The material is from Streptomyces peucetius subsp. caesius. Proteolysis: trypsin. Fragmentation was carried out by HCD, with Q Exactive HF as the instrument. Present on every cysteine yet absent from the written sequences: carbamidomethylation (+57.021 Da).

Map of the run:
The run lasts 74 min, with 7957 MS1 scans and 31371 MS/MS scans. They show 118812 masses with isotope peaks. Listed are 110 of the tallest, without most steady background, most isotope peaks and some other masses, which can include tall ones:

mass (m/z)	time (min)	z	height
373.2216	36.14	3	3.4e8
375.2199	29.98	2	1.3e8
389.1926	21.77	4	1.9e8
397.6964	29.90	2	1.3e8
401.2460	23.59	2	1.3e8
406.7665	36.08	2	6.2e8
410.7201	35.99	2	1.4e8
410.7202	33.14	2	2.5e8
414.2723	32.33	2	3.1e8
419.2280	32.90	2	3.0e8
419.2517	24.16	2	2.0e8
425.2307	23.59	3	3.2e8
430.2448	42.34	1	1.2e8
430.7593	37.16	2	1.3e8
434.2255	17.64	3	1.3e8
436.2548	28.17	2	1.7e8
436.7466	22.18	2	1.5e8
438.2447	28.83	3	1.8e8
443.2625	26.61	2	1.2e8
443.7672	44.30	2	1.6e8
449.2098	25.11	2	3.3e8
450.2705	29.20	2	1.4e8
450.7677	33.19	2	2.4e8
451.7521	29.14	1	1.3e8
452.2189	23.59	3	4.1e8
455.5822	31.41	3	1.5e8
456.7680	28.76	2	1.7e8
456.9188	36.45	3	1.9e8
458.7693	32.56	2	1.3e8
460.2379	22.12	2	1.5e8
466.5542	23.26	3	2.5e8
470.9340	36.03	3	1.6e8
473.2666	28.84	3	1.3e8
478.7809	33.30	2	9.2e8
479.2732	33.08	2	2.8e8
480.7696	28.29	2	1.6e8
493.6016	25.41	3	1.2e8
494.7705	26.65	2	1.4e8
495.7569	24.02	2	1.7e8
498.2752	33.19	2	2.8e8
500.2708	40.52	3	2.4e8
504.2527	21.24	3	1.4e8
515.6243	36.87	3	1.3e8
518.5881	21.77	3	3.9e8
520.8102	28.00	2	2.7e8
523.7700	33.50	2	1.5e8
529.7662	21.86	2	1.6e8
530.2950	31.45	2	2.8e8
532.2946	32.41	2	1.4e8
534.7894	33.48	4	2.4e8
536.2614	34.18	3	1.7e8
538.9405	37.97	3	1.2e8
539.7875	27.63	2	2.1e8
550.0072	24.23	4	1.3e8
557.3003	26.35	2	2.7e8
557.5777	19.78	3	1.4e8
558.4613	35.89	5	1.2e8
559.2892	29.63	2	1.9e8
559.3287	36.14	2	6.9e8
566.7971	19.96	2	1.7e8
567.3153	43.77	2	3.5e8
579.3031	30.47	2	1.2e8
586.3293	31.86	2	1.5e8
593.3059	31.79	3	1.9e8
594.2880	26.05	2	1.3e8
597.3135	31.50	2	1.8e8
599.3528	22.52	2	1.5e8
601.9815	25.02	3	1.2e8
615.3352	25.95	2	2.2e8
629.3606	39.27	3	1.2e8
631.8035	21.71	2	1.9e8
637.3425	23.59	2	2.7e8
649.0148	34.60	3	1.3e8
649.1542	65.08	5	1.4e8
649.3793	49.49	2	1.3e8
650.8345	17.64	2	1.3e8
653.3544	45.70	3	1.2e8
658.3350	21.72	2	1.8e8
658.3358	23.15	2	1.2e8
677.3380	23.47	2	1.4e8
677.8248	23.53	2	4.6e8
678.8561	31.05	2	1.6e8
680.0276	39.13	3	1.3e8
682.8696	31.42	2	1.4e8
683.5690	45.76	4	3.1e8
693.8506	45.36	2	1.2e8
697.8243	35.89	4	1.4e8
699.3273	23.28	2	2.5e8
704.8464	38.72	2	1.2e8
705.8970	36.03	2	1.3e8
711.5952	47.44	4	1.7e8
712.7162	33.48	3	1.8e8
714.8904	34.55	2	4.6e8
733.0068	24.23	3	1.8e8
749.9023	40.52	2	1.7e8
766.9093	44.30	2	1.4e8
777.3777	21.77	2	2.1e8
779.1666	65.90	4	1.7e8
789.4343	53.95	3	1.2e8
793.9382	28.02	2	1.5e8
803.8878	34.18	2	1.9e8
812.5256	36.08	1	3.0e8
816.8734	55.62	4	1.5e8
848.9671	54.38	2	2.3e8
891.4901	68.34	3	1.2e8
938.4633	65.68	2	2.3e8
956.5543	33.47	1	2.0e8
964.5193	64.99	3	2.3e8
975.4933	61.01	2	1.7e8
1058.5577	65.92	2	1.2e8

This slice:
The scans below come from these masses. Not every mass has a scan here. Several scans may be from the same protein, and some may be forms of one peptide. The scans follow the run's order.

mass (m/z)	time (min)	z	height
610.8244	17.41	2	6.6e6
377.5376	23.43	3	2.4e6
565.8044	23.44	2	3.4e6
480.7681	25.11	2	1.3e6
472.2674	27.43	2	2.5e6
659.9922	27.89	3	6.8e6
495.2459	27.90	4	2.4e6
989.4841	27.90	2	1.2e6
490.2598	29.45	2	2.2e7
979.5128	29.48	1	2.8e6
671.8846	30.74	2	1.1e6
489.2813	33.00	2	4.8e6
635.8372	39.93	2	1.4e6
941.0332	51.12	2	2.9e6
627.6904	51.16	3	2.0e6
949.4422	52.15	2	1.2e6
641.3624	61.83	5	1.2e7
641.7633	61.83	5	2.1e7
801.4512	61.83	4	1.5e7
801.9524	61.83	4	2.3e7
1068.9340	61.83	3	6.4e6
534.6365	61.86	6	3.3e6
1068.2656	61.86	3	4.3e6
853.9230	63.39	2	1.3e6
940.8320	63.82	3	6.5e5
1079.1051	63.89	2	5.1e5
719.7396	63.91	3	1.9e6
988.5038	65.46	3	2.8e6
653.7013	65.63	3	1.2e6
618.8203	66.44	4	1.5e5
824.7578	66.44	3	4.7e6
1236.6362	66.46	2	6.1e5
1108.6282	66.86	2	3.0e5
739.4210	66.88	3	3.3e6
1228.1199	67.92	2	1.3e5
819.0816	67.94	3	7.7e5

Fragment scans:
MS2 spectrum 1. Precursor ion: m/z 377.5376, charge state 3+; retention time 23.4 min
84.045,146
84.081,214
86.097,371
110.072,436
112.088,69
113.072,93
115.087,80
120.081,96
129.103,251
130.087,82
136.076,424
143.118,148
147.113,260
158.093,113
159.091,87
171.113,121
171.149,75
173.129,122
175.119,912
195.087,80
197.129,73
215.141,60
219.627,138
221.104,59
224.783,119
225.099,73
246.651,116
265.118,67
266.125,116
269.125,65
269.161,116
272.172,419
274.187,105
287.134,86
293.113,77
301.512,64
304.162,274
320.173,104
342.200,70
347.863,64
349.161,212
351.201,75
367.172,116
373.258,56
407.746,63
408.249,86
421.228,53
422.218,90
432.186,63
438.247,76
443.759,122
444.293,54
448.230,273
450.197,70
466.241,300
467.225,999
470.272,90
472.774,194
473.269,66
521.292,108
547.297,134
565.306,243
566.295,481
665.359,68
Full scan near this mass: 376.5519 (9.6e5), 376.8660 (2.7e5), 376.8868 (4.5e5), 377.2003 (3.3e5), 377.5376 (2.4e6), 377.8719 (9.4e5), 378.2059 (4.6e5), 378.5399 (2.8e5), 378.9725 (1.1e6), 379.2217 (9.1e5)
Top candidate: AGHTVVVYER - near certain, 99%
Source protein: Glutamate synthase subunit beta (OGH68_08785, A0ABY6I3K6)
Peak assignments: Imm-E-H2O = 84.045 | Imm-H = 110.072 | Imm-R-NH3 = 112.088 | Imm-Y = 136.076 | y1-NH3 = 158.093 | y1 = 175.119 | int. GH = 195.087 | int. YE-CO = 265.118 | b3 = 266.125 | y2-NH3 = 287.134 | int. YE = 293.113 | y2 = 304.162 | b4-H2O = 349.161 | b4 = 367.172 | a5 = 438.247 | b5-H2O = 448.230 | y3-NH3 = 450.197 | b5 = 466.241 | y3 = 467.225 | b6-H2O = 547.297 | b6 = 565.306 | y4 = 566.295 | y5 = 665.359

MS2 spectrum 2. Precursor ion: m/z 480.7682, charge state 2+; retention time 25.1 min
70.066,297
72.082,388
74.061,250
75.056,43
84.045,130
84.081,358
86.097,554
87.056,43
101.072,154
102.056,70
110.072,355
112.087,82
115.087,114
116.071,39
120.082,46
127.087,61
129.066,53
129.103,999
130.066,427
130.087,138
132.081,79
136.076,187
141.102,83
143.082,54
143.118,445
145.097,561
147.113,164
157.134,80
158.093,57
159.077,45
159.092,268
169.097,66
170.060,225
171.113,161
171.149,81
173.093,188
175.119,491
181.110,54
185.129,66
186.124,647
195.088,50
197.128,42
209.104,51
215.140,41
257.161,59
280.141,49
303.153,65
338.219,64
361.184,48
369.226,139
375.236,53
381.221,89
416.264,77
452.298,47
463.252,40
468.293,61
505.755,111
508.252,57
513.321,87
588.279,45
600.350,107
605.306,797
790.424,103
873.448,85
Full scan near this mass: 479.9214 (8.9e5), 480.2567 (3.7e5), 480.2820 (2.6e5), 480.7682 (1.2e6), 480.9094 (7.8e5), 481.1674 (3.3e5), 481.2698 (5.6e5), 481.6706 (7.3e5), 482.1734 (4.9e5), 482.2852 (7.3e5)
Top candidate: GIGKPFGER - near certain, 99%
Source protein: 1-acyl-sn-glycerol-3-phosphate acyltransferase (OGH68_20760, A0ABY6I9H8)
Peak assignments: Imm-P = 70.066 | Imm-E-H2O = 84.045 | Imm-K-NH3 = 84.081 | Imm-L/I = 86.097 | Imm-E = 102.056 | Imm-R-NH3 = 112.087 | Imm-F = 120.082 | a2 = 143.118 | y1-NH3 = 158.093 | b2 = 171.113 | y1 = 175.119 | y5 2+ = 303.153 | b4-H2O = 338.219 | y3 = 361.184 | y4 = 508.252 | y5-NH3 = 588.279 | b6 = 600.350 | y5 = 605.306 | y7 = 790.424

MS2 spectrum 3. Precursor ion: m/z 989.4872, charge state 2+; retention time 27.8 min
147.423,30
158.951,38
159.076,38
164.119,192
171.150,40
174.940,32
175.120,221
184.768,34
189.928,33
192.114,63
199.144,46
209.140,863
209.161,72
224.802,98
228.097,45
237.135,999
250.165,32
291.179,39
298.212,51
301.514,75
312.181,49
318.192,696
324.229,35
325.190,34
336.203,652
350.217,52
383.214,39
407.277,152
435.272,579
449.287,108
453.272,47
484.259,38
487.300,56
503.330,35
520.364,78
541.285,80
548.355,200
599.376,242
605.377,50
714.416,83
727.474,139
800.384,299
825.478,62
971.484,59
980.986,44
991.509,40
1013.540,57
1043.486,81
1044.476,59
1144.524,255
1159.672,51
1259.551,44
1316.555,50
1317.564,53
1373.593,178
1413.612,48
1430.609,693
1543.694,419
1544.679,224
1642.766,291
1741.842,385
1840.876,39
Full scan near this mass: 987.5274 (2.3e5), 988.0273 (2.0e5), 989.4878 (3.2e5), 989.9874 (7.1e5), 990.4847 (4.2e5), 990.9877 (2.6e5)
Top candidate: HVVVIGGGDTGADCVGTAHR - near certain, 99%
Source protein: Glutamate synthase subunit beta (OGH68_08785, A0ABY6I3K6)
Peak assignments: int. TG = 159.076 | int. VV-CO = 171.150 | y1 = 175.120 | int. VV = 199.144 | a2 = 209.140 | b2 = 237.135 | int. VVV = 298.212 | y2 = 312.181 | b3-H2O = 318.192 | b3 = 336.203 | y3 = 383.214 | a4 = 407.277 | b4 = 435.272 | y4 = 484.259 | a5 = 520.364 | y5 = 541.285 | b5 = 548.355 | b6 = 605.377 | y7 = 800.384 | p-NH3 2+ = 980.986 | y10 = 1043.486 | y11 = 1144.524 | y12 = 1259.551 | y13 = 1316.555 | y13 13C = 1317.564 | y14 = 1373.593 | y15 = 1430.609 | y16 = 1543.694 | y17 = 1642.766 | y18 = 1741.842 | y19 = 1840.876

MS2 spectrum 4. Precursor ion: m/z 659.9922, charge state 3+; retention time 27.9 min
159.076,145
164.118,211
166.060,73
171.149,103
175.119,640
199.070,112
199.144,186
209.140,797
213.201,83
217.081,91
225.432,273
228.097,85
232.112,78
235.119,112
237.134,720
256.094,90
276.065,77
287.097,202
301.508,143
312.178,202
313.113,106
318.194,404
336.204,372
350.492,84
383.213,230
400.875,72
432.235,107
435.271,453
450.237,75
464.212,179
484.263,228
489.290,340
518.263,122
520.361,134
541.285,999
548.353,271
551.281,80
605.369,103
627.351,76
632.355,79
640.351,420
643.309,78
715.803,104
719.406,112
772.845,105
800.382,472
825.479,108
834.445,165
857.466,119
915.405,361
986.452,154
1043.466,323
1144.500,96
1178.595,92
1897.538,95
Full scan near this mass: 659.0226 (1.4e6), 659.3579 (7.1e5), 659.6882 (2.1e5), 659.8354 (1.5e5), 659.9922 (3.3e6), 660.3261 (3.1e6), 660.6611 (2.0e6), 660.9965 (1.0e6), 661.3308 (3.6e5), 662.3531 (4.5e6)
Same neutral mass as scan 3, in a different charge state and at about the same time. The peaks in common include that scan's y1, y2, y3, y4, y5, y7, y10 and y11.
Top candidate: HVVVIGGGDTGADCVGTAHR - near certain, 99%
Source protein: Glutamate synthase subunit beta (OGH68_08785, A0ABY6I3K6)
Peak assignments: int. TG = 159.076 | int. VV-CO = 171.149 | y1 = 175.119 | int. DT-H2O = 199.070 | int. VV = 199.144 | a2 = 209.140 | int. DT = 217.081 | b2 = 237.134 | int. DC = 276.065 | int. GGGD = 287.097 | y2 = 312.178 | b3-H2O = 318.194 | b3 = 336.204 | y3 = 383.213 | b4 = 435.271 | y4 = 484.263 | a5 = 520.361 | y5 = 541.285 | b5 = 548.353 | b6 = 605.369 | y6 = 640.351 | y15 2+ = 715.803 | b8 = 719.406 | y7 = 800.382 | b9 = 834.445 | y8 = 915.405 | y9 = 986.452 | y10 = 1043.466 | y11 = 1144.500 | b13 = 1178.595

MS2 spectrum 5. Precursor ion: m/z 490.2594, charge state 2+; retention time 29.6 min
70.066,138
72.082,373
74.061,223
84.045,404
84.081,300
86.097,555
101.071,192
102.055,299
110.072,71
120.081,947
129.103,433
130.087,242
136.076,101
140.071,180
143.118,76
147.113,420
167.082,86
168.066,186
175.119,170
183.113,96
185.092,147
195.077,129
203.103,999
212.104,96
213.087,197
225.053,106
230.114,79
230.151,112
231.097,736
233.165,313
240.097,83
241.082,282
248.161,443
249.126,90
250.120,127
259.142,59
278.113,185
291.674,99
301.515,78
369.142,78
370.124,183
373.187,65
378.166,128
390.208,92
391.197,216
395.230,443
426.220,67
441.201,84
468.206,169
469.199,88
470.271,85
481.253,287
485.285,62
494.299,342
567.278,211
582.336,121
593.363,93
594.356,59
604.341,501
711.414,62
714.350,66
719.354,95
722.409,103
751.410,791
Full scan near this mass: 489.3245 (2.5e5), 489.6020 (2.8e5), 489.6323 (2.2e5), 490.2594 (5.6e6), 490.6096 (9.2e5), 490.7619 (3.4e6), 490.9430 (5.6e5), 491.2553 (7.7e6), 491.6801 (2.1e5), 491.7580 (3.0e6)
Top candidate: QEEVVFTK - near certain, 99%
Peak assignments: Imm-V = 72.082 | Imm-T = 74.061 | Imm-E-H2O = 84.045 | Imm-K-NH3 = 84.081 | a1 = 101.071 | Imm-E = 102.055 | Imm-F = 120.081 | y1-H2O = 129.103 | y1-NH3 = 130.087 | y1 = 147.113 | a2 = 230.114 | y2-H2O = 230.151 | b2-H2O = 240.097 | b2-NH3 = 241.082 | y2 = 248.161 | b3-H2O = 369.142 | b3-NH3 = 370.124 | y3 = 395.230 | b4-H2O = 468.206 | b4-NH3 = 469.199 | p-H2O 2+ = 481.253 | y4 = 494.299 | b5-H2O = 567.278 | y5 = 593.363 | b6-H2O = 714.350 | y6 = 722.409

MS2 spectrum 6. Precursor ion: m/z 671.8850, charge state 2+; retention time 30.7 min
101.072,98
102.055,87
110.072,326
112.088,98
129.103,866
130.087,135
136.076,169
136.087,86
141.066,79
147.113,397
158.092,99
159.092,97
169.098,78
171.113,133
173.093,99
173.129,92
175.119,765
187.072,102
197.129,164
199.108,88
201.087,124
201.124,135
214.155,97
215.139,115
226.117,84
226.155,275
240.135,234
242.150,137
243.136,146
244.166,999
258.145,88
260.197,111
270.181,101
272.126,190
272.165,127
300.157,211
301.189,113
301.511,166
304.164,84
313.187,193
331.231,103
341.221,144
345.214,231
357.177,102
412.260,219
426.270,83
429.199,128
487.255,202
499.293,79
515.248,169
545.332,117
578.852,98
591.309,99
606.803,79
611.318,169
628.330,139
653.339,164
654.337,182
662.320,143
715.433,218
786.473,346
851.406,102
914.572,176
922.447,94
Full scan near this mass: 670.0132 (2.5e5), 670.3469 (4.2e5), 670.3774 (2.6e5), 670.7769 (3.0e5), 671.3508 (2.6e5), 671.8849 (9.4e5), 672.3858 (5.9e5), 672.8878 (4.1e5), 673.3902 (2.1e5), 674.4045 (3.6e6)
Top candidate: ADLEKAGITVTPK - near certain, 99%
Peak assignments: Imm-E = 102.055 | y1-H2O = 129.103 | y1-NH3 = 130.087 | y1 = 147.113 | b2 = 187.072 | y2-H2O = 226.155 | int. AGI = 242.150 | y2 = 244.166 | a3 = 272.165 | b3 = 300.157 | y3 = 345.214 | y4-H2O = 426.270 | b4 = 429.199 | y5 = 545.332 | y11 2+ = 578.852 | b6 = 628.330 | y7 = 715.433 | y8 = 786.473 | y9 = 914.572

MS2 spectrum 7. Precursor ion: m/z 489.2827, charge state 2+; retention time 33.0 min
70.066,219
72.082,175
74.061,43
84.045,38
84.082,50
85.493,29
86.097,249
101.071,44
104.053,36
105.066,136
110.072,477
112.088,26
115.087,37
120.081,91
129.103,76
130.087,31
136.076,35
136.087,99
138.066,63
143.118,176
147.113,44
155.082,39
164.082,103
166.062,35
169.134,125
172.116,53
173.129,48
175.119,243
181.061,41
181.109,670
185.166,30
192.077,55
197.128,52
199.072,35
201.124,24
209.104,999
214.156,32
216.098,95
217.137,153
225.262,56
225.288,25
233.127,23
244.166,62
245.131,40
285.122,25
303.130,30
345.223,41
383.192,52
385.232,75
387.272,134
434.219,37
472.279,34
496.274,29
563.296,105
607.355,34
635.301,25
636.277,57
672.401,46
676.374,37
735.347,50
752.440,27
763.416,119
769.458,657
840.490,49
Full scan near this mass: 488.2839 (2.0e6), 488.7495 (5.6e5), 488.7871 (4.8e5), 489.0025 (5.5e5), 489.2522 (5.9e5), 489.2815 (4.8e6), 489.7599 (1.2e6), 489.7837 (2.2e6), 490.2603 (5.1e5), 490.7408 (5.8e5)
Top candidate: HAPGLDLVR - near certain, 99%
Peak assignments: Imm-P = 70.066 | Imm-V = 72.082 | Imm-L/I = 86.097 | Imm-H = 110.072 | Imm-R-NH3 = 112.088 | int. PG = 155.082 | y1 = 175.119 | a2 = 181.109 | b2 = 209.104 | int. PGLD = 383.192 | y7 2+ = 385.232 | y3 = 387.272 | int. PGLDL = 496.274 | y6 = 672.401 | y7 = 769.458 | y8 = 840.490

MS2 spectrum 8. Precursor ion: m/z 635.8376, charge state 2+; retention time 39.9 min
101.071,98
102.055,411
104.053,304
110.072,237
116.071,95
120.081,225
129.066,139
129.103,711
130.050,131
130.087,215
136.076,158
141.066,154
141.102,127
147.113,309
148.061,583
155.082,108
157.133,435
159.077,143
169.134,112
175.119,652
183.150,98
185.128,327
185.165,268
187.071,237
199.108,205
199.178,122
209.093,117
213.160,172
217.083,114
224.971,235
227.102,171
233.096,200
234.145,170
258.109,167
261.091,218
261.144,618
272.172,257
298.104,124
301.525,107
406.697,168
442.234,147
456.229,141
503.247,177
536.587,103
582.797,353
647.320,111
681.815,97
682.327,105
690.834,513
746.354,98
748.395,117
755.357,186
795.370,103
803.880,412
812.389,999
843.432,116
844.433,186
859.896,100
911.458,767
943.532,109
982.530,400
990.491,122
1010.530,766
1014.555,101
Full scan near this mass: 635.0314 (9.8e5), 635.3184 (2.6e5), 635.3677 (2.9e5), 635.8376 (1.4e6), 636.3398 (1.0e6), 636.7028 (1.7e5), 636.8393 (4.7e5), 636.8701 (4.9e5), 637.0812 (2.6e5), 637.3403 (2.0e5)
Top candidate: no peptide assigned

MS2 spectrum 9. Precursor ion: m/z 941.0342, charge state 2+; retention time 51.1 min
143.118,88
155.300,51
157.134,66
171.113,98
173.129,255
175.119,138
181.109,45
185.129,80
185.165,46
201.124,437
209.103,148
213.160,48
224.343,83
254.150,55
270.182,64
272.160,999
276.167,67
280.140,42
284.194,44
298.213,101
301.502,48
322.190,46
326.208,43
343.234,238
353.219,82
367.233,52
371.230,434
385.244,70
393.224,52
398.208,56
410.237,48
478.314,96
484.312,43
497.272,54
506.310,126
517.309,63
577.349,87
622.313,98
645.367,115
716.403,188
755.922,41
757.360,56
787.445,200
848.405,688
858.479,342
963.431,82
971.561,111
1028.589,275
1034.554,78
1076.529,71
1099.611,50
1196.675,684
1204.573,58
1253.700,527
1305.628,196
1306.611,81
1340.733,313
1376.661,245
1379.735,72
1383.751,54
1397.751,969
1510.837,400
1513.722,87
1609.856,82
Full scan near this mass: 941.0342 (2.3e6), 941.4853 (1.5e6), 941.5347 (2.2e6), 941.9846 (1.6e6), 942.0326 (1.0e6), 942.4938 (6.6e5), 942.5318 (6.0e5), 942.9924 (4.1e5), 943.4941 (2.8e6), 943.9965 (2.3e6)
Top candidate: TVAVIGSGPAGLAAAQQLTR - near certain, 99%
Source protein: Glutamate synthase subunit beta (OGH68_08785, A0ABY6I3K6)
Peak assignments: int. VA-CO = 143.118 | int. LA-CO = 157.134 | int. VA = 171.113 | a2 = 173.129 | y1 = 175.119 | int. LA = 185.129 | int. VI-CO = 185.165 | b2 = 201.124 | int. VI = 213.160 | b3-H2O = 254.150 | int. VAV = 270.182 | b3 = 272.160 | y2 = 276.167 | a4 = 343.234 | b4-H2O = 353.219 | b4 = 371.230 | int. PAGLA = 410.237 | b5 = 484.312 | y4 = 517.309 | y5 = 645.367 | y6 = 716.403 | y16 2+ = 755.922 | y7 = 787.445 | y8 = 858.479 | y9 = 971.561 | y10 = 1028.589 | y11 = 1099.611 | y12 = 1196.675 | y13 = 1253.700 | y14 = 1340.733 | y15-H2O = 1379.735 | y15 = 1397.751 | y16 = 1510.837

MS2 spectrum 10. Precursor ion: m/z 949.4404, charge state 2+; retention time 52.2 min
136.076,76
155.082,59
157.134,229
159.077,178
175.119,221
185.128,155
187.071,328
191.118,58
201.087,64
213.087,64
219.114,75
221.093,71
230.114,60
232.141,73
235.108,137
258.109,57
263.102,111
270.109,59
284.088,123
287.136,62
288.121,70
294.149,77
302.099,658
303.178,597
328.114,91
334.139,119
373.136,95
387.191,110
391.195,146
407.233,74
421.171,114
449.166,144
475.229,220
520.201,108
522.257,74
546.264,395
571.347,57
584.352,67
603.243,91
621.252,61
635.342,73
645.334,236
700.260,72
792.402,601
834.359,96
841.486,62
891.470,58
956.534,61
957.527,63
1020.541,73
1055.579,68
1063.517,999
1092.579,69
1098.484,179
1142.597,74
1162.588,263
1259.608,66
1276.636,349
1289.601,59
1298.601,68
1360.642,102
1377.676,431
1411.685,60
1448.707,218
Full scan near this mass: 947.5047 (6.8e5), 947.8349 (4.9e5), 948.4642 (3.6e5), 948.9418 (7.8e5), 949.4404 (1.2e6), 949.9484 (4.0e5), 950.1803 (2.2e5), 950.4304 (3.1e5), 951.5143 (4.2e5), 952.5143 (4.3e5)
Top candidate: DADFATNVDGVFVAGDAGR at M+1 - near certain, 99%
Source protein: Glutamate synthase subunit beta (OGH68_08785, A0ABY6I3K6)
Peak assignments: a2 = 159.077 | y1 = 175.119 | b2 = 187.071 | int. FA-CO = 191.118 | int. FA = 219.114 | y2 = 232.141 | int. DF-CO = 235.108 | int. DF = 263.102 | b3-H2O = 284.088 | int. ATN = 287.136 | b3 = 302.099 | y3 = 303.178 | int. ADF = 334.139 | a4 = 421.171 | b4 = 449.166 | y5 = 475.229 | b5 = 520.201 | y6 = 546.264 | b6-H2O = 603.243 | b6 = 621.252 | y7 = 645.334 | y8 = 792.402 | b8 = 834.359 | y9 = 891.470 | y11 = 1063.517 | y12 = 1162.588 | y13-NH3 = 1259.608 | y13 = 1276.636 | y14-NH3 = 1360.642 | y14 = 1377.676 | y15 = 1448.707

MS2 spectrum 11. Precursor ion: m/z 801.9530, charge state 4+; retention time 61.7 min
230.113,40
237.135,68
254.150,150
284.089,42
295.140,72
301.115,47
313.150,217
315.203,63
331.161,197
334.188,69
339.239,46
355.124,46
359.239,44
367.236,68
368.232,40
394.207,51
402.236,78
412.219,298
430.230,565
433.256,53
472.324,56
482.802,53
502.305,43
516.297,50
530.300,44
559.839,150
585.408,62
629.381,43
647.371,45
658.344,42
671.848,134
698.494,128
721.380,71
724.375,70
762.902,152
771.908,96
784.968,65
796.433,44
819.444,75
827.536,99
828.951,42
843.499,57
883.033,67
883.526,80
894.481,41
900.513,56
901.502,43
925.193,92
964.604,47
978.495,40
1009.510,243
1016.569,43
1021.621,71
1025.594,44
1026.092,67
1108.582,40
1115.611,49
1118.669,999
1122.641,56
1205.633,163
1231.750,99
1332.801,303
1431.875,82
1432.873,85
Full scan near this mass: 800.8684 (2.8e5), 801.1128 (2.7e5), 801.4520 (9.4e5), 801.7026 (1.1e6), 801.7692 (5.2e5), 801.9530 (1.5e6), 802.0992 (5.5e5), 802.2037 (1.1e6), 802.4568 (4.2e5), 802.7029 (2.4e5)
Top candidate: DSKVPGVLYGHGIDPVHVTLPGHELLLALR at M+2 - near certain, 99%
Peak assignments: int. VH = 237.135 | int. VPG = 254.150 | b3-H2O = 313.150 | int. SKV = 315.203 | b3 = 331.161 | int. PVH = 334.188 | y3 = 359.239 | int. PGVL = 367.236 | a4 = 402.236 | b4-H2O = 412.219 | b4 = 430.230 | int. PVHV = 433.256 | y4 = 472.324 | y8 2+ = 482.802 | y9-H2O 2+ = 502.305 | int. PGVLY = 530.300 | y10 2+ = 559.839 | y5 = 585.408 | y6 = 698.494 | y14 2+ = 784.968 | y7 = 827.536 | y16 2+ = 883.033 | y26 3+ = 925.193 | y8 = 964.604 | y9 = 1021.621 | y19 2+ = 1025.594 | y19 2+ 13C = 1026.092 | y10 = 1118.669 | y21 2+ = 1122.641 | y11 = 1231.750 | y12 = 1332.801 | y13 = 1431.875 | y13 13C = 1432.873

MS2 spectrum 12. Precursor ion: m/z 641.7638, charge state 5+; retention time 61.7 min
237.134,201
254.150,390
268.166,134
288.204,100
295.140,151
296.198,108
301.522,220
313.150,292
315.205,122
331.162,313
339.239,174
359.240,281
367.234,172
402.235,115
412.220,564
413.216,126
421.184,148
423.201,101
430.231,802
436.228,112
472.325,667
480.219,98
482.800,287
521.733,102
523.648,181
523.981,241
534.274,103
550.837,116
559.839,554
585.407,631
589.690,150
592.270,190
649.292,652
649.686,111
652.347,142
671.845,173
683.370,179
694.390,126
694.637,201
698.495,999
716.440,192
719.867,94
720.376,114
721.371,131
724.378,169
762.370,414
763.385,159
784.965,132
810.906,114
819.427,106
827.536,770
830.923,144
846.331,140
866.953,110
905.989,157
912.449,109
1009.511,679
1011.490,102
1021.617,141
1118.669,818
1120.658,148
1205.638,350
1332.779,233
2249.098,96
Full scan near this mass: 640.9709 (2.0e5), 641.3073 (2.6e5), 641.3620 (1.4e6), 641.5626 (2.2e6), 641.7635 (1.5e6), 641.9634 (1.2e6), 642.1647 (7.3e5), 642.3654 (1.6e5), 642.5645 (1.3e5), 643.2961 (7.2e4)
Top candidate: DSKVPGVLYGHGIDPVHVTLPGHELLLALR at M+2 - near certain, 99%
Peak assignments: int. VH = 237.134 | int. VPG = 254.150 | int. LPG = 268.166 | y2 = 288.204 | b3-H2O = 313.150 | int. SKV = 315.205 | b3 = 331.162 | y3 = 359.240 | int. PGVL = 367.234 | a4 = 402.235 | b4-H2O = 412.220 | int. PGHE = 421.184 | int. HGID = 423.201 | b4 = 430.231 | y4 = 472.325 | y8 2+ = 482.800 | y14 3+ = 523.648 | y14 3+ 13C = 523.981 | y10-H2O 2+ = 550.837 | y10 2+ = 559.839 | y5 = 585.407 | b7 = 683.370 | y6 = 698.495 | y13 2+ = 716.440 | b14 2+ = 719.867 | y14 2+ = 784.965 | y7 = 827.536 | y9 = 1021.617 | y10 = 1118.669

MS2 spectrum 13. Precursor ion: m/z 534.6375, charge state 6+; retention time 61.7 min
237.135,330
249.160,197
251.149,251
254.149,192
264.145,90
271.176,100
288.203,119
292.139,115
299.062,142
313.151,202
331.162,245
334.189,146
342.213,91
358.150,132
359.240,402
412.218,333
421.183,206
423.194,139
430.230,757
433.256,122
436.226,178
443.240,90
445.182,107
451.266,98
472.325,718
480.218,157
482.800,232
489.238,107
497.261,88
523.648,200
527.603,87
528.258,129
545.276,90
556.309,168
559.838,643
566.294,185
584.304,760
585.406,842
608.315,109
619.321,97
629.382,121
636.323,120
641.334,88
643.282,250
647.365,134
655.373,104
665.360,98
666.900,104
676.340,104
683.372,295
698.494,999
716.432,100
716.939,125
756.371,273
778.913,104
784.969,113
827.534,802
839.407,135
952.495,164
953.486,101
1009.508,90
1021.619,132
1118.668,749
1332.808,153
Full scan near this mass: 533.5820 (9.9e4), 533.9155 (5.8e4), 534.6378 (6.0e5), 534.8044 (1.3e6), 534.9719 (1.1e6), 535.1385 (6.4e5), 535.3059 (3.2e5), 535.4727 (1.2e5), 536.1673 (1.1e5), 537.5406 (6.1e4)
Top candidate: DSKVPGVLYGHGIDPVHVTLPGHELLLALR - near certain, 99%
Peak assignments: int. VH = 237.135 | int. VPG = 254.149 | b5 2+ = 264.145 | y2-NH3 = 271.176 | y2 = 288.203 | int. PGH = 292.139 | b3-H2O = 313.151 | b3 = 331.162 | int. PVH = 334.189 | y3-NH3 = 342.213 | int. YGH = 358.150 | y3 = 359.240 | b4-H2O = 412.218 | int. PGHE = 421.183 | b4 = 430.230 | int. PVHV = 433.256 | int. HVTL = 451.266 | y4 = 472.325 | y8 2+ = 482.800 | y14 3+ = 523.648 | a6 = 556.309 | y10 2+ = 559.838 | b6-H2O = 566.294 | b6 = 584.304 | y5 = 585.406 | a7 = 655.373 | b7-H2O = 665.360 | y12 2+ = 666.900 | b7 = 683.372 | y6 = 698.494 | y13 2+ = 716.432 | y13 2+ 13C = 716.939 | y14 2+ = 784.969 | y7 = 827.534 | y9 = 1021.619 | y10 = 1118.668 | y12 = 1332.808

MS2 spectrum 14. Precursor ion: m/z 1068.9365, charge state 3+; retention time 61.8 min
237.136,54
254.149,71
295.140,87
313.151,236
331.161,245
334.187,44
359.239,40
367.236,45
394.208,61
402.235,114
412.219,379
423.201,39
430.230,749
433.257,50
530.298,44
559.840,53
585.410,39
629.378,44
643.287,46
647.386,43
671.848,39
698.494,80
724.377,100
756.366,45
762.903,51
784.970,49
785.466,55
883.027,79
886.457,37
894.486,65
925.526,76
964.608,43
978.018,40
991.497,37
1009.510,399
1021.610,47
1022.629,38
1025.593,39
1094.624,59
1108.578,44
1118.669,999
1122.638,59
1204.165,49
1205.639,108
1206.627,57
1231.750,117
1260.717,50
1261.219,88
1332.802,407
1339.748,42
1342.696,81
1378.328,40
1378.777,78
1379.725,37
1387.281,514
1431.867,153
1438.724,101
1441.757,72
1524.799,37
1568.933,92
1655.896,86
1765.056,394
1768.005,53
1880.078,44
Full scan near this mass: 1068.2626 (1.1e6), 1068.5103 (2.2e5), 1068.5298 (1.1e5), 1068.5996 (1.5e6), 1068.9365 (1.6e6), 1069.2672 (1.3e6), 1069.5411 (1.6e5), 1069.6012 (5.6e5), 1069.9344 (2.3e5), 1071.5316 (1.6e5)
Top candidate: DSKVPGVLYGHGIDPVHVTLPGHELLLALR at M+2 - near certain, 99%
Peak assignments: int. VH = 237.136 | int. VPG = 254.149 | b3-H2O = 313.151 | b3 = 331.161 | int. PVH = 334.187 | y3 = 359.239 | int. PGVL = 367.236 | a4 = 402.235 | b4-H2O = 412.219 | int. HGID = 423.201 | b4 = 430.230 | int. PVHV = 433.257 | int. PGVLY = 530.298 | y10 2+ = 559.840 | y5 = 585.410 | int. PVHVTL = 647.386 | y6 = 698.494 | y14 2+ = 784.970 | y14 2+ 13C = 785.466 | y16 2+ = 883.027 | b17 2+ = 886.457 | b19-NH3 2+ = 978.018 | y9 = 1021.610 | y19 2+ = 1025.593 | y10 = 1118.669 | y21 2+ = 1122.638 | y22 2+ = 1204.165 | y11 = 1231.750 | y23 2+ = 1260.717 | y23 2+ 13C = 1261.219 | y12 = 1332.802 | y26-NH3 2+ = 1378.777 | y26 2+ = 1387.281 | y13 = 1431.867 | b14 = 1438.724 | y14 = 1568.933 | y16 = 1765.056 | y17 = 1880.078

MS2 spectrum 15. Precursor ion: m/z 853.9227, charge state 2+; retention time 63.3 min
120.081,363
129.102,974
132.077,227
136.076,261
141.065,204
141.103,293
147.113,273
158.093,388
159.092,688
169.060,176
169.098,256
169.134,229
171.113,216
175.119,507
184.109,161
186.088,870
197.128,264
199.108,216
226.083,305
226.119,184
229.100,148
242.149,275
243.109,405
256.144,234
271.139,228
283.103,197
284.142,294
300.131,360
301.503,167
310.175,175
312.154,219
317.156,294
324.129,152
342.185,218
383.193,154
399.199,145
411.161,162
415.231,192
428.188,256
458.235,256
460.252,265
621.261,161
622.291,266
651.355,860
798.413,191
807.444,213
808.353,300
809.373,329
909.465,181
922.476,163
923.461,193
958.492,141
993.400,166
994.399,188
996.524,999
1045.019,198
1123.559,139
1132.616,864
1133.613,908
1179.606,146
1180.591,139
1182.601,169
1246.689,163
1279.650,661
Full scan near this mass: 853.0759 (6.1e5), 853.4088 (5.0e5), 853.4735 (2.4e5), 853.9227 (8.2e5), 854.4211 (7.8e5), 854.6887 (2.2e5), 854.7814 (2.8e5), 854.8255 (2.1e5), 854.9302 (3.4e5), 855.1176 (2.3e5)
Top candidate: NANQPWPTFPMLYK - near certain, 99%
Source protein: Glutamate synthase subunit beta (OGH68_08785, A0ABY6I3K6)
Peak assignments: Imm-F = 120.081 | y1-H2O = 129.102 | Imm-Y = 136.076 | y1 = 147.113 | a2 = 158.093 | Imm-W = 159.092 | b2-NH3 = 169.060 | b2 = 186.088 | b3-NH3 = 283.103 | b3 = 300.131 | y2 = 310.175 | int. PML = 342.185 | b4-NH3 = 411.161 | b4 = 428.188 | y5 = 651.355 | y6 = 798.413 | y8 = 996.524 | y9 = 1182.601 | y10 = 1279.650

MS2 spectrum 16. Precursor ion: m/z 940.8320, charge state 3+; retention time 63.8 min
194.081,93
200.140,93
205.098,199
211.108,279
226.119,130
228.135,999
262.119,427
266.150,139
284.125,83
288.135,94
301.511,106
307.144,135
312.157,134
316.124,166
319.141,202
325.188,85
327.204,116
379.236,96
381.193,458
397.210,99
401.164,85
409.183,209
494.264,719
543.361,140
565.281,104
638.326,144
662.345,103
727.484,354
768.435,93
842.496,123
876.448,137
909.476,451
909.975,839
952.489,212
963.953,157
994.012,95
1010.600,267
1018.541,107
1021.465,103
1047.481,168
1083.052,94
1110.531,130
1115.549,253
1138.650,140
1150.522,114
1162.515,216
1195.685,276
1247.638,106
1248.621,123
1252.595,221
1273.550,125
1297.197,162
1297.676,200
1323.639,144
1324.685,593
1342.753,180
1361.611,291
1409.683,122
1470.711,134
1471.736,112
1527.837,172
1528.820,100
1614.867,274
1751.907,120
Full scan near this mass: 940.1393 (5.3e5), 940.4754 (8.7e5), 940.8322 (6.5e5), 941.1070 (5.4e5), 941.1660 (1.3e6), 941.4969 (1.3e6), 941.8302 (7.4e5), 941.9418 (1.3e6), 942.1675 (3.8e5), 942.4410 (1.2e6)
Top candidate: VQVDTLEGNLHSGQFGGAAPDALAALIR - near certain, 99%
Peak assignments: a2 = 200.140 | b2-NH3 = 211.108 | b2 = 228.135 | int. APD = 284.125 | b3 = 327.204 | int. PDAL = 397.210 | y5 = 543.361 | b12-H2O 2+ = 638.326 | y7 = 727.484 | y8 = 842.496 | y18 2+ = 876.448 | y10 = 1010.600 | y21 2+ = 1018.541 | b21 2+ = 1047.481 | y22 2+ = 1083.052 | y12 = 1138.650 | y13 = 1195.685 | y25 2+ = 1247.638 | y26 2+ = 1297.197 | y14 = 1342.753 | y16 = 1527.837 | y17 = 1614.867 | y18 = 1751.907
Apparently also in the isolation window: GFGFIEQDGGGADVFAHYSNIATSGFR (3+, m/z 940.78): b2 = 205.098 | b3 = 262.119 | y9 = 952.489 | y10 = 1115.549 | y12 = 1323.639 | y13 = 1470.711

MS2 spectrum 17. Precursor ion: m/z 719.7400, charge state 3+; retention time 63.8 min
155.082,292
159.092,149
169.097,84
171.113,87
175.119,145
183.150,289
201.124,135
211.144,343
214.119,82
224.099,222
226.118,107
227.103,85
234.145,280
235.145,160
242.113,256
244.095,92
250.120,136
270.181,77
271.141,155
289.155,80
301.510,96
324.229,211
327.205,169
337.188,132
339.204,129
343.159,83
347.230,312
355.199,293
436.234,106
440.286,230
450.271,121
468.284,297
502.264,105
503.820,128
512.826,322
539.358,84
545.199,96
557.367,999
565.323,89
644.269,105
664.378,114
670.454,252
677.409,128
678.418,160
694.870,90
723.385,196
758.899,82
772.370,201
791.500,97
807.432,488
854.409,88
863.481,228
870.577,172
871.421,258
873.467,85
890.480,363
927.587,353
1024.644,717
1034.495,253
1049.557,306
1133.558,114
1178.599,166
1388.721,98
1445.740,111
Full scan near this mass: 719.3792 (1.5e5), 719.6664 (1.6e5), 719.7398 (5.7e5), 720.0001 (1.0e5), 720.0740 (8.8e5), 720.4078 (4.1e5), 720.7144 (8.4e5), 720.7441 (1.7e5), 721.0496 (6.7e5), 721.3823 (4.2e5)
Top candidate: VKDWNEVYVPGSLLPIISK - near certain, 99%
Source protein: Glutamate synthase subunit beta (OGH68_08785, A0ABY6I3K6)
Peak assignments: int. PG = 155.082 | Imm-W = 159.092 | int. SL = 201.124 | b2-NH3 = 211.144 | y2 = 234.145 | int. PGS = 242.113 | int. NE = 244.095 | y5-H2O 2+ = 270.181 | int. LLP = 324.229 | y3 = 347.230 | int. PGSL = 355.199 | int. PGSLL = 468.284 | y10-H2O 2+ = 503.820 | y10 2+ = 512.826 | y5-H2O = 539.358 | int. DWNE = 545.199 | y5 = 557.367 | y6 = 670.454 | b6 = 772.370 | b7-NH3 = 854.409 | y8 = 870.577 | b7 = 871.421 | y9 = 927.587 | y10 = 1024.644 | b8 = 1034.495 | b9 = 1133.558
Apparently also in the isolation window: LGVNYPAGPLEWGEKLGFGR (3+, m/z 720.71): b2 = 171.113 | y1 = 175.119 | y4 = 436.234 | y6 = 677.409 | y8 = 863.481 | y9 = 1049.557 | y10 = 1178.599

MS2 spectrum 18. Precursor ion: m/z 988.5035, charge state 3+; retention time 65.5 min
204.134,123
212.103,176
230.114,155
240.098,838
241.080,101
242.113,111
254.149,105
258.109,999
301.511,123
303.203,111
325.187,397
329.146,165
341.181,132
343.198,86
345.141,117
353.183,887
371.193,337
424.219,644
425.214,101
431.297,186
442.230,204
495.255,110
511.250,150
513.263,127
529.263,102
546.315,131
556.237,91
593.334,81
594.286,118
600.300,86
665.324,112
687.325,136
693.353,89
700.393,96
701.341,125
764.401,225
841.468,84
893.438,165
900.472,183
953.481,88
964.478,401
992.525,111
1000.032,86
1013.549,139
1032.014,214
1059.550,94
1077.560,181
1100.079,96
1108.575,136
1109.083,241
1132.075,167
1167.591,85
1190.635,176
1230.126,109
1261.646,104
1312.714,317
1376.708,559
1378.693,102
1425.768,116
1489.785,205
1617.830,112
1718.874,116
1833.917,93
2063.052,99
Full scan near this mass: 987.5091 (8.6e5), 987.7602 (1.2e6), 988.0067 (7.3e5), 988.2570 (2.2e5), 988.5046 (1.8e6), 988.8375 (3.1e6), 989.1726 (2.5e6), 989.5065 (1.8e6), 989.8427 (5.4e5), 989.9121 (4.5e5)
Top candidate: EQIASTASISAADTQIGELIAEAM(ox)DKVGK - near certain, 99%
Peak assignments: y2 = 204.134 | a2 = 230.114 | b2-H2O = 240.098 | b2-NH3 = 241.080 | b2 = 258.109 | y3 = 303.203 | a3 = 343.198 | int. DTQ = 345.141 | b3-H2O = 353.183 | b3 = 371.193 | b4-H2O = 424.219 | y4 = 431.297 | b4 = 442.230 | b5-H2O = 511.250 | b5 = 529.263 | y5 = 546.315 | y6 = 693.353 | y7-CH4SO = 700.393 | b7 = 701.341 | y7 = 764.401 | y8 = 893.438 | y9-CH4SO = 900.472 | y9 = 964.478 | y20 2+ = 1032.014 | b11 = 1059.550 | y10 = 1077.560 | y22-CH4SO 2+ = 1100.079 | y22 2+ = 1132.075 | y23 2+ = 1167.591 | y11 = 1190.635 | y25 2+ = 1261.646 | y13-CH4SO = 1312.714 | y13 = 1376.708 | y14 = 1489.785 | y15 = 1617.830 | y16 = 1718.874 | y17 = 1833.917 | y20 = 2063.052

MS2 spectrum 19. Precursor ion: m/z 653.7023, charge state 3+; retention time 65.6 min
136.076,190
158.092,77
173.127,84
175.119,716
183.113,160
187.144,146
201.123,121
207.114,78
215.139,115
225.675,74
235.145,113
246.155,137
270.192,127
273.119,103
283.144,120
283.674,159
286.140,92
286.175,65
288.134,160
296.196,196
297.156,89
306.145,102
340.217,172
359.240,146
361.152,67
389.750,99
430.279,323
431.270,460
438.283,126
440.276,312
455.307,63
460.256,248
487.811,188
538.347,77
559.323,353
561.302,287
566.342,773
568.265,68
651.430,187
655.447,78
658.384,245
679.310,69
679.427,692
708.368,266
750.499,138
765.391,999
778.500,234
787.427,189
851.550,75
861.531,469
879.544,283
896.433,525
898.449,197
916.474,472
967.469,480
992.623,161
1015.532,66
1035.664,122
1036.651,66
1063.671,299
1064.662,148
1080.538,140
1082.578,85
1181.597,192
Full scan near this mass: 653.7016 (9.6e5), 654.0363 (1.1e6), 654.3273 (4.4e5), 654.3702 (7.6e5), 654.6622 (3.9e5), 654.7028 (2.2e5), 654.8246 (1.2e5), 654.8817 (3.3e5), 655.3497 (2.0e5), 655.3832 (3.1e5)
Top candidate: RIPAQLVTLAMGFTGIDR - near certain, 99%
Source protein: Glutamate synthase subunit beta (OGH68_08785, A0ABY6I3K6)
Peak assignments: y1-NH3 = 158.092 | int. VT-CO = 173.127 | y1 = 175.119 | int. VT-H2O = 183.113 | int. TL-CO = 187.144 | int. VT = 201.123 | int. TL = 215.139 | b2 = 270.192 | y2-NH3 = 273.119 | b5 2+ = 283.674 | int. GID = 286.140 | int. TLA = 286.175 | int. PAQ = 297.156 | b6 2+ = 340.217 | b7 2+ = 389.750 | b8-H2O 2+ = 431.270 | b4 = 438.283 | b8 2+ = 440.276 | y4 = 460.256 | b9-H2O 2+ = 487.811 | a5 = 538.347 | y5 = 561.302 | b5 = 566.342 | a6 = 651.430 | b6 = 679.427 | y6 = 708.368 | a7 = 750.499 | y7 = 765.391 | b7 = 778.500 | a8 = 851.550 | b8-H2O = 861.531 | b8 = 879.544 | y8 = 896.433 | y9 = 967.469 | b9 = 992.623 | a10 = 1035.664 | b10 = 1063.671 | y11 = 1181.597
Apparently also in the isolation window: ASFYVYNTVEEVEALAR (3+, m/z 654.33): y2 = 246.155 | b3 = 306.145 | y3 = 359.240 | y4 = 430.279 | y5 = 559.323 | y7 = 787.427 | y8 = 916.474

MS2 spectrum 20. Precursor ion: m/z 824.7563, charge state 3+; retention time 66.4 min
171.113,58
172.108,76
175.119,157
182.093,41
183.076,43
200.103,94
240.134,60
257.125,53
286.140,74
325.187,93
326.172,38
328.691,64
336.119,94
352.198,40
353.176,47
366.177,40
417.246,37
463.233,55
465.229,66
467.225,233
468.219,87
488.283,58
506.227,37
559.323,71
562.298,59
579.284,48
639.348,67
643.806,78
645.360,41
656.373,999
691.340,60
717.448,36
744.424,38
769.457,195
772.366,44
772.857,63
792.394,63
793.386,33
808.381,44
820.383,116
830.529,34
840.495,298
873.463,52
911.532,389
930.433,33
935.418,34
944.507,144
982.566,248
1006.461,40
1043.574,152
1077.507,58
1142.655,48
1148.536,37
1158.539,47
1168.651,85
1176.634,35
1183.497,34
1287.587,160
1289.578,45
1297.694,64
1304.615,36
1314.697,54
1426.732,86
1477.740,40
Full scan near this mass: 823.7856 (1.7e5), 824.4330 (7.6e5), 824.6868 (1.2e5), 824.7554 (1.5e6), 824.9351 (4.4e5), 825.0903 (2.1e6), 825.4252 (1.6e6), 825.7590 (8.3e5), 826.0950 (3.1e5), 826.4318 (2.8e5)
Top candidate: QAGLDPVEHVEEWAAALPAALER - near certain, 99%
Peak assignments: int. GL = 171.113 | a2 = 172.108 | y1 = 175.119 | b2-H2O = 182.093 | b2-NH3 = 183.076 | b2 = 200.103 | int. PAA = 240.134 | b3 = 257.125 | int. GLD = 286.140 | int. LDP = 326.172 | y6 2+ = 328.691 | b4-H2O = 352.198 | int. VEH = 366.177 | y3 = 417.246 | int. PVEH = 463.233 | b9-H2O 2+ = 465.229 | b5-H2O = 467.225 | y4 = 488.283 | y5 = 559.323 | int. PVEHV = 562.298 | b11-H2O 2+ = 579.284 | y6-NH3 = 639.348 | b12-H2O 2+ = 643.806 | y6 = 656.373 | int. PVEHVE = 691.340 | y7 = 769.457 | b14-H2O 2+ = 772.366 | b14-NH3 2+ = 772.857 | b8-H2O = 792.394 | b15-NH3 2+ = 808.381 | y8 = 840.495 | y9 = 911.532 | b9-NH3 = 930.433 | y10 = 982.566 | b11-NH3 = 1158.539 | y11 = 1168.651 | b12-NH3 = 1287.587 | y12 = 1297.694 | b12 = 1304.615 | y13 = 1426.732

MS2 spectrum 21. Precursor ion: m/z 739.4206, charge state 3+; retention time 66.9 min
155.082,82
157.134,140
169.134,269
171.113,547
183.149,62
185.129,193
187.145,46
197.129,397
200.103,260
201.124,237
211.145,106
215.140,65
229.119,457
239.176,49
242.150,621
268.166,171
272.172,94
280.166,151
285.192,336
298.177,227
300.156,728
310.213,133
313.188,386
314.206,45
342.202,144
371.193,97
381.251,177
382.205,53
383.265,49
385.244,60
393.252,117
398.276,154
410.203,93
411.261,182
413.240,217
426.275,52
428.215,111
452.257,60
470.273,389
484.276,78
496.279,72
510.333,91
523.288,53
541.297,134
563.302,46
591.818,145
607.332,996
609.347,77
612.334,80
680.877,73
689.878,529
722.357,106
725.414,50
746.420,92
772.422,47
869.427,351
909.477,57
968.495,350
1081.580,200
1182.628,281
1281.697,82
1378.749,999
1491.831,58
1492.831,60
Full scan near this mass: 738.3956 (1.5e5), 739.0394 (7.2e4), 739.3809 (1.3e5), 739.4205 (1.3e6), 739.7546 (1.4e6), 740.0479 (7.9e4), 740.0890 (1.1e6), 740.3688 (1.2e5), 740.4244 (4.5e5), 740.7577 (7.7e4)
Top candidate: LGAALDLALPVTLVFDHPTPR - near certain, 99%
Peak assignments: int. AL-CO = 157.134 | int. PV-CO = 169.134 | b2 = 171.113 | int. LP-CO = 183.149 | int. AL = 185.129 | int. TL-CO = 187.145 | int. PV = 197.129 | int. GAA = 200.103 | int. VT = 201.124 | int. LP = 211.145 | int. TL = 215.140 | int. LD = 229.119 | b3 = 242.150 | y2 = 272.172 | int. PVT-H2O = 280.166 | a4 = 285.192 | int. PVT = 298.177 | int. ALD = 300.156 | int. LPV = 310.213 | b4 = 313.188 | int. VTL = 314.206 | int. LDL = 342.202 | int. AALD = 371.193 | int. ALPV = 381.251 | a5 = 398.276 | int. LPVT = 411.261 | int. ALDL = 413.240 | b5 = 426.275 | y4-H2O = 452.257 | y4 = 470.273 | int. PVTLV = 510.333 | b6-H2O = 523.288 | b6 = 541.297 | y10 2+ = 591.818 | y5 = 607.332 | y12-H2O 2+ = 680.877 | y12 2+ = 689.878 | y6 = 722.357 | b8 = 725.414 | y13 2+ = 746.420 | y7 = 869.427 | y8 = 968.495 | y9 = 1081.580 | y10 = 1182.628 | y11 = 1281.697 | y12 = 1378.749 | y13 = 1491.831 | y13 13C = 1492.831

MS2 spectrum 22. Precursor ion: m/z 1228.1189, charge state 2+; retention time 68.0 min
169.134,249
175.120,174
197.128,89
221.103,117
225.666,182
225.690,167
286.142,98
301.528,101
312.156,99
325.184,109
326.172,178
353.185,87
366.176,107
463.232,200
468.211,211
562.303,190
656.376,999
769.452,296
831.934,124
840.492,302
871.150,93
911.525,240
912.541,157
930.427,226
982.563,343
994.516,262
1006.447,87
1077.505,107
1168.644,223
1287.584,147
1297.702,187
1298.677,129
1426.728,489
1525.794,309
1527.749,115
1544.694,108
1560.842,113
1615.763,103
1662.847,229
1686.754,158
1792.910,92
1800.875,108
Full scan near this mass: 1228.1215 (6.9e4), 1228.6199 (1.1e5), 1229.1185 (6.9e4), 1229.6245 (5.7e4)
Compared with scan 20, the neutral mass is about 17.02 Da lighter. The peaks in common include that scan's y6, y7, y8, y9, y10, y11, y12 and y13. Moved by the same mass: scan 20's b12 to 1287.584.
Top candidate: (pyro)-QAGLDPVEHVEEWAAALPAALER - near certain, 99%
Peak assignments: int. PV-CO = 169.134 | y1 = 175.120 | int. PV = 197.128 | int. DPV = 312.156 | a4 = 325.184 | int. LDP = 326.172 | b4 = 353.185 | int. VEH = 366.176 | int. PVEH = 463.232 | b5 = 468.211 | y6 = 656.376 | y7 = 769.452 | y15 2+ = 831.934 | y8 = 840.492 | y9 = 911.525 | b9 = 930.427 | y10 = 982.563 | y18 2+ = 994.516 | y11 = 1168.644 | b12 = 1287.584 | y12 = 1297.702 | y13 = 1426.728 | y14 = 1525.794 | b14 = 1544.694 | b15 = 1615.763 | y15 = 1662.847 | b16 = 1686.754

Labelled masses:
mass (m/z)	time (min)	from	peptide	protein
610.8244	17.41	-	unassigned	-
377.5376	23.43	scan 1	AGHTVVVYER	Glutamate synthase subunit beta (A0ABY6I3K6)
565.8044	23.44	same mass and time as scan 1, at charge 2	AGHTVVVYER	Glutamate synthase subunit beta (A0ABY6I3K6)
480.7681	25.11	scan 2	GIGKPFGER	1-acyl-sn-glycerol-3-phosphate acyltransferase (A0ABY6I9H8)
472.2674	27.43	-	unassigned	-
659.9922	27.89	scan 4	HVVVIGGGDTGADCVGTAHR	Glutamate synthase subunit beta (A0ABY6I3K6)
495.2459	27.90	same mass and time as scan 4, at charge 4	HVVVIGGGDTGADCVGTAHR	Glutamate synthase subunit beta (A0ABY6I3K6)
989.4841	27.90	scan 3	HVVVIGGGDTGADCVGTAHR	Glutamate synthase subunit beta (A0ABY6I3K6)
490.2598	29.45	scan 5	QEEVVFTK	-
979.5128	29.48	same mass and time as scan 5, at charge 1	QEEVVFTK	-
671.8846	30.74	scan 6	ADLEKAGITVTPK	-
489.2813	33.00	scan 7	HAPGLDLVR	-
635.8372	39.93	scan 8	unassigned	-
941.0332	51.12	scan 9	TVAVIGSGPAGLAAAQQLTR	Glutamate synthase subunit beta (A0ABY6I3K6)
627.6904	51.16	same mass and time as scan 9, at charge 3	TVAVIGSGPAGLAAAQQLTR	Glutamate synthase subunit beta (A0ABY6I3K6)
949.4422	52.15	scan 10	DADFATNVDGVFVAGDAGR at M+1	Glutamate synthase subunit beta (A0ABY6I3K6)
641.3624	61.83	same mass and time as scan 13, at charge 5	DSKVPGVLYGHGIDPVHVTLPGHELLLALR	-
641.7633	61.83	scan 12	DSKVPGVLYGHGIDPVHVTLPGHELLLALR at M+2	-
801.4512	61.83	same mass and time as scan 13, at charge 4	DSKVPGVLYGHGIDPVHVTLPGHELLLALR	-
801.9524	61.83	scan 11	DSKVPGVLYGHGIDPVHVTLPGHELLLALR at M+2	-
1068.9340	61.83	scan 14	DSKVPGVLYGHGIDPVHVTLPGHELLLALR at M+2	-
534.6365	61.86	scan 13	DSKVPGVLYGHGIDPVHVTLPGHELLLALR	-
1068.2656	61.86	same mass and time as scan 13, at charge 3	DSKVPGVLYGHGIDPVHVTLPGHELLLALR	-
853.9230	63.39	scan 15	NANQPWPTFPMLYK	Glutamate synthase subunit beta (A0ABY6I3K6)
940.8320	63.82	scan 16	VQVDTLEGNLHSGQFGGAAPDALAALIR	-
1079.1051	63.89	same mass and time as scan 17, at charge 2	VKDWNEVYVPGSLLPIISK	Glutamate synthase subunit beta (A0ABY6I3K6)
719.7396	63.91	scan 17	VKDWNEVYVPGSLLPIISK	Glutamate synthase subunit beta (A0ABY6I3K6)
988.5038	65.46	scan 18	EQIASTASISAADTQIGELIAEAM(ox)DKVGK	-
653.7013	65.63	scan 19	RIPAQLVTLAMGFTGIDR	Glutamate synthase subunit beta (A0ABY6I3K6)
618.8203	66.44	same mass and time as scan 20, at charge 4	QAGLDPVEHVEEWAAALPAALER	-
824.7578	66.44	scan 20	QAGLDPVEHVEEWAAALPAALER	-
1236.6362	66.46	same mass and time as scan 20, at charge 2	QAGLDPVEHVEEWAAALPAALER	-
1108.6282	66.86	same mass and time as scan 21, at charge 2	LGAALDLALPVTLVFDHPTPR	-
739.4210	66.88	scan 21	LGAALDLALPVTLVFDHPTPR	-
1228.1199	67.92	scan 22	(pyro)-QAGLDPVEHVEEWAAALPAALER	-
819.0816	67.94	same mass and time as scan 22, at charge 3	(pyro)-QAGLDPVEHVEEWAAALPAALER	-

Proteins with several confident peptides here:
- Scans 1, 3, 4, 9, 10, 15, 17 and 19: 7 peptides of Glutamate synthase subunit beta (OGH68_08785, A0ABY6I3K6). These scans cover residues 24-42, 146-175, 284-303, 323-336, 388-405 and 426-444 of its 486 residues.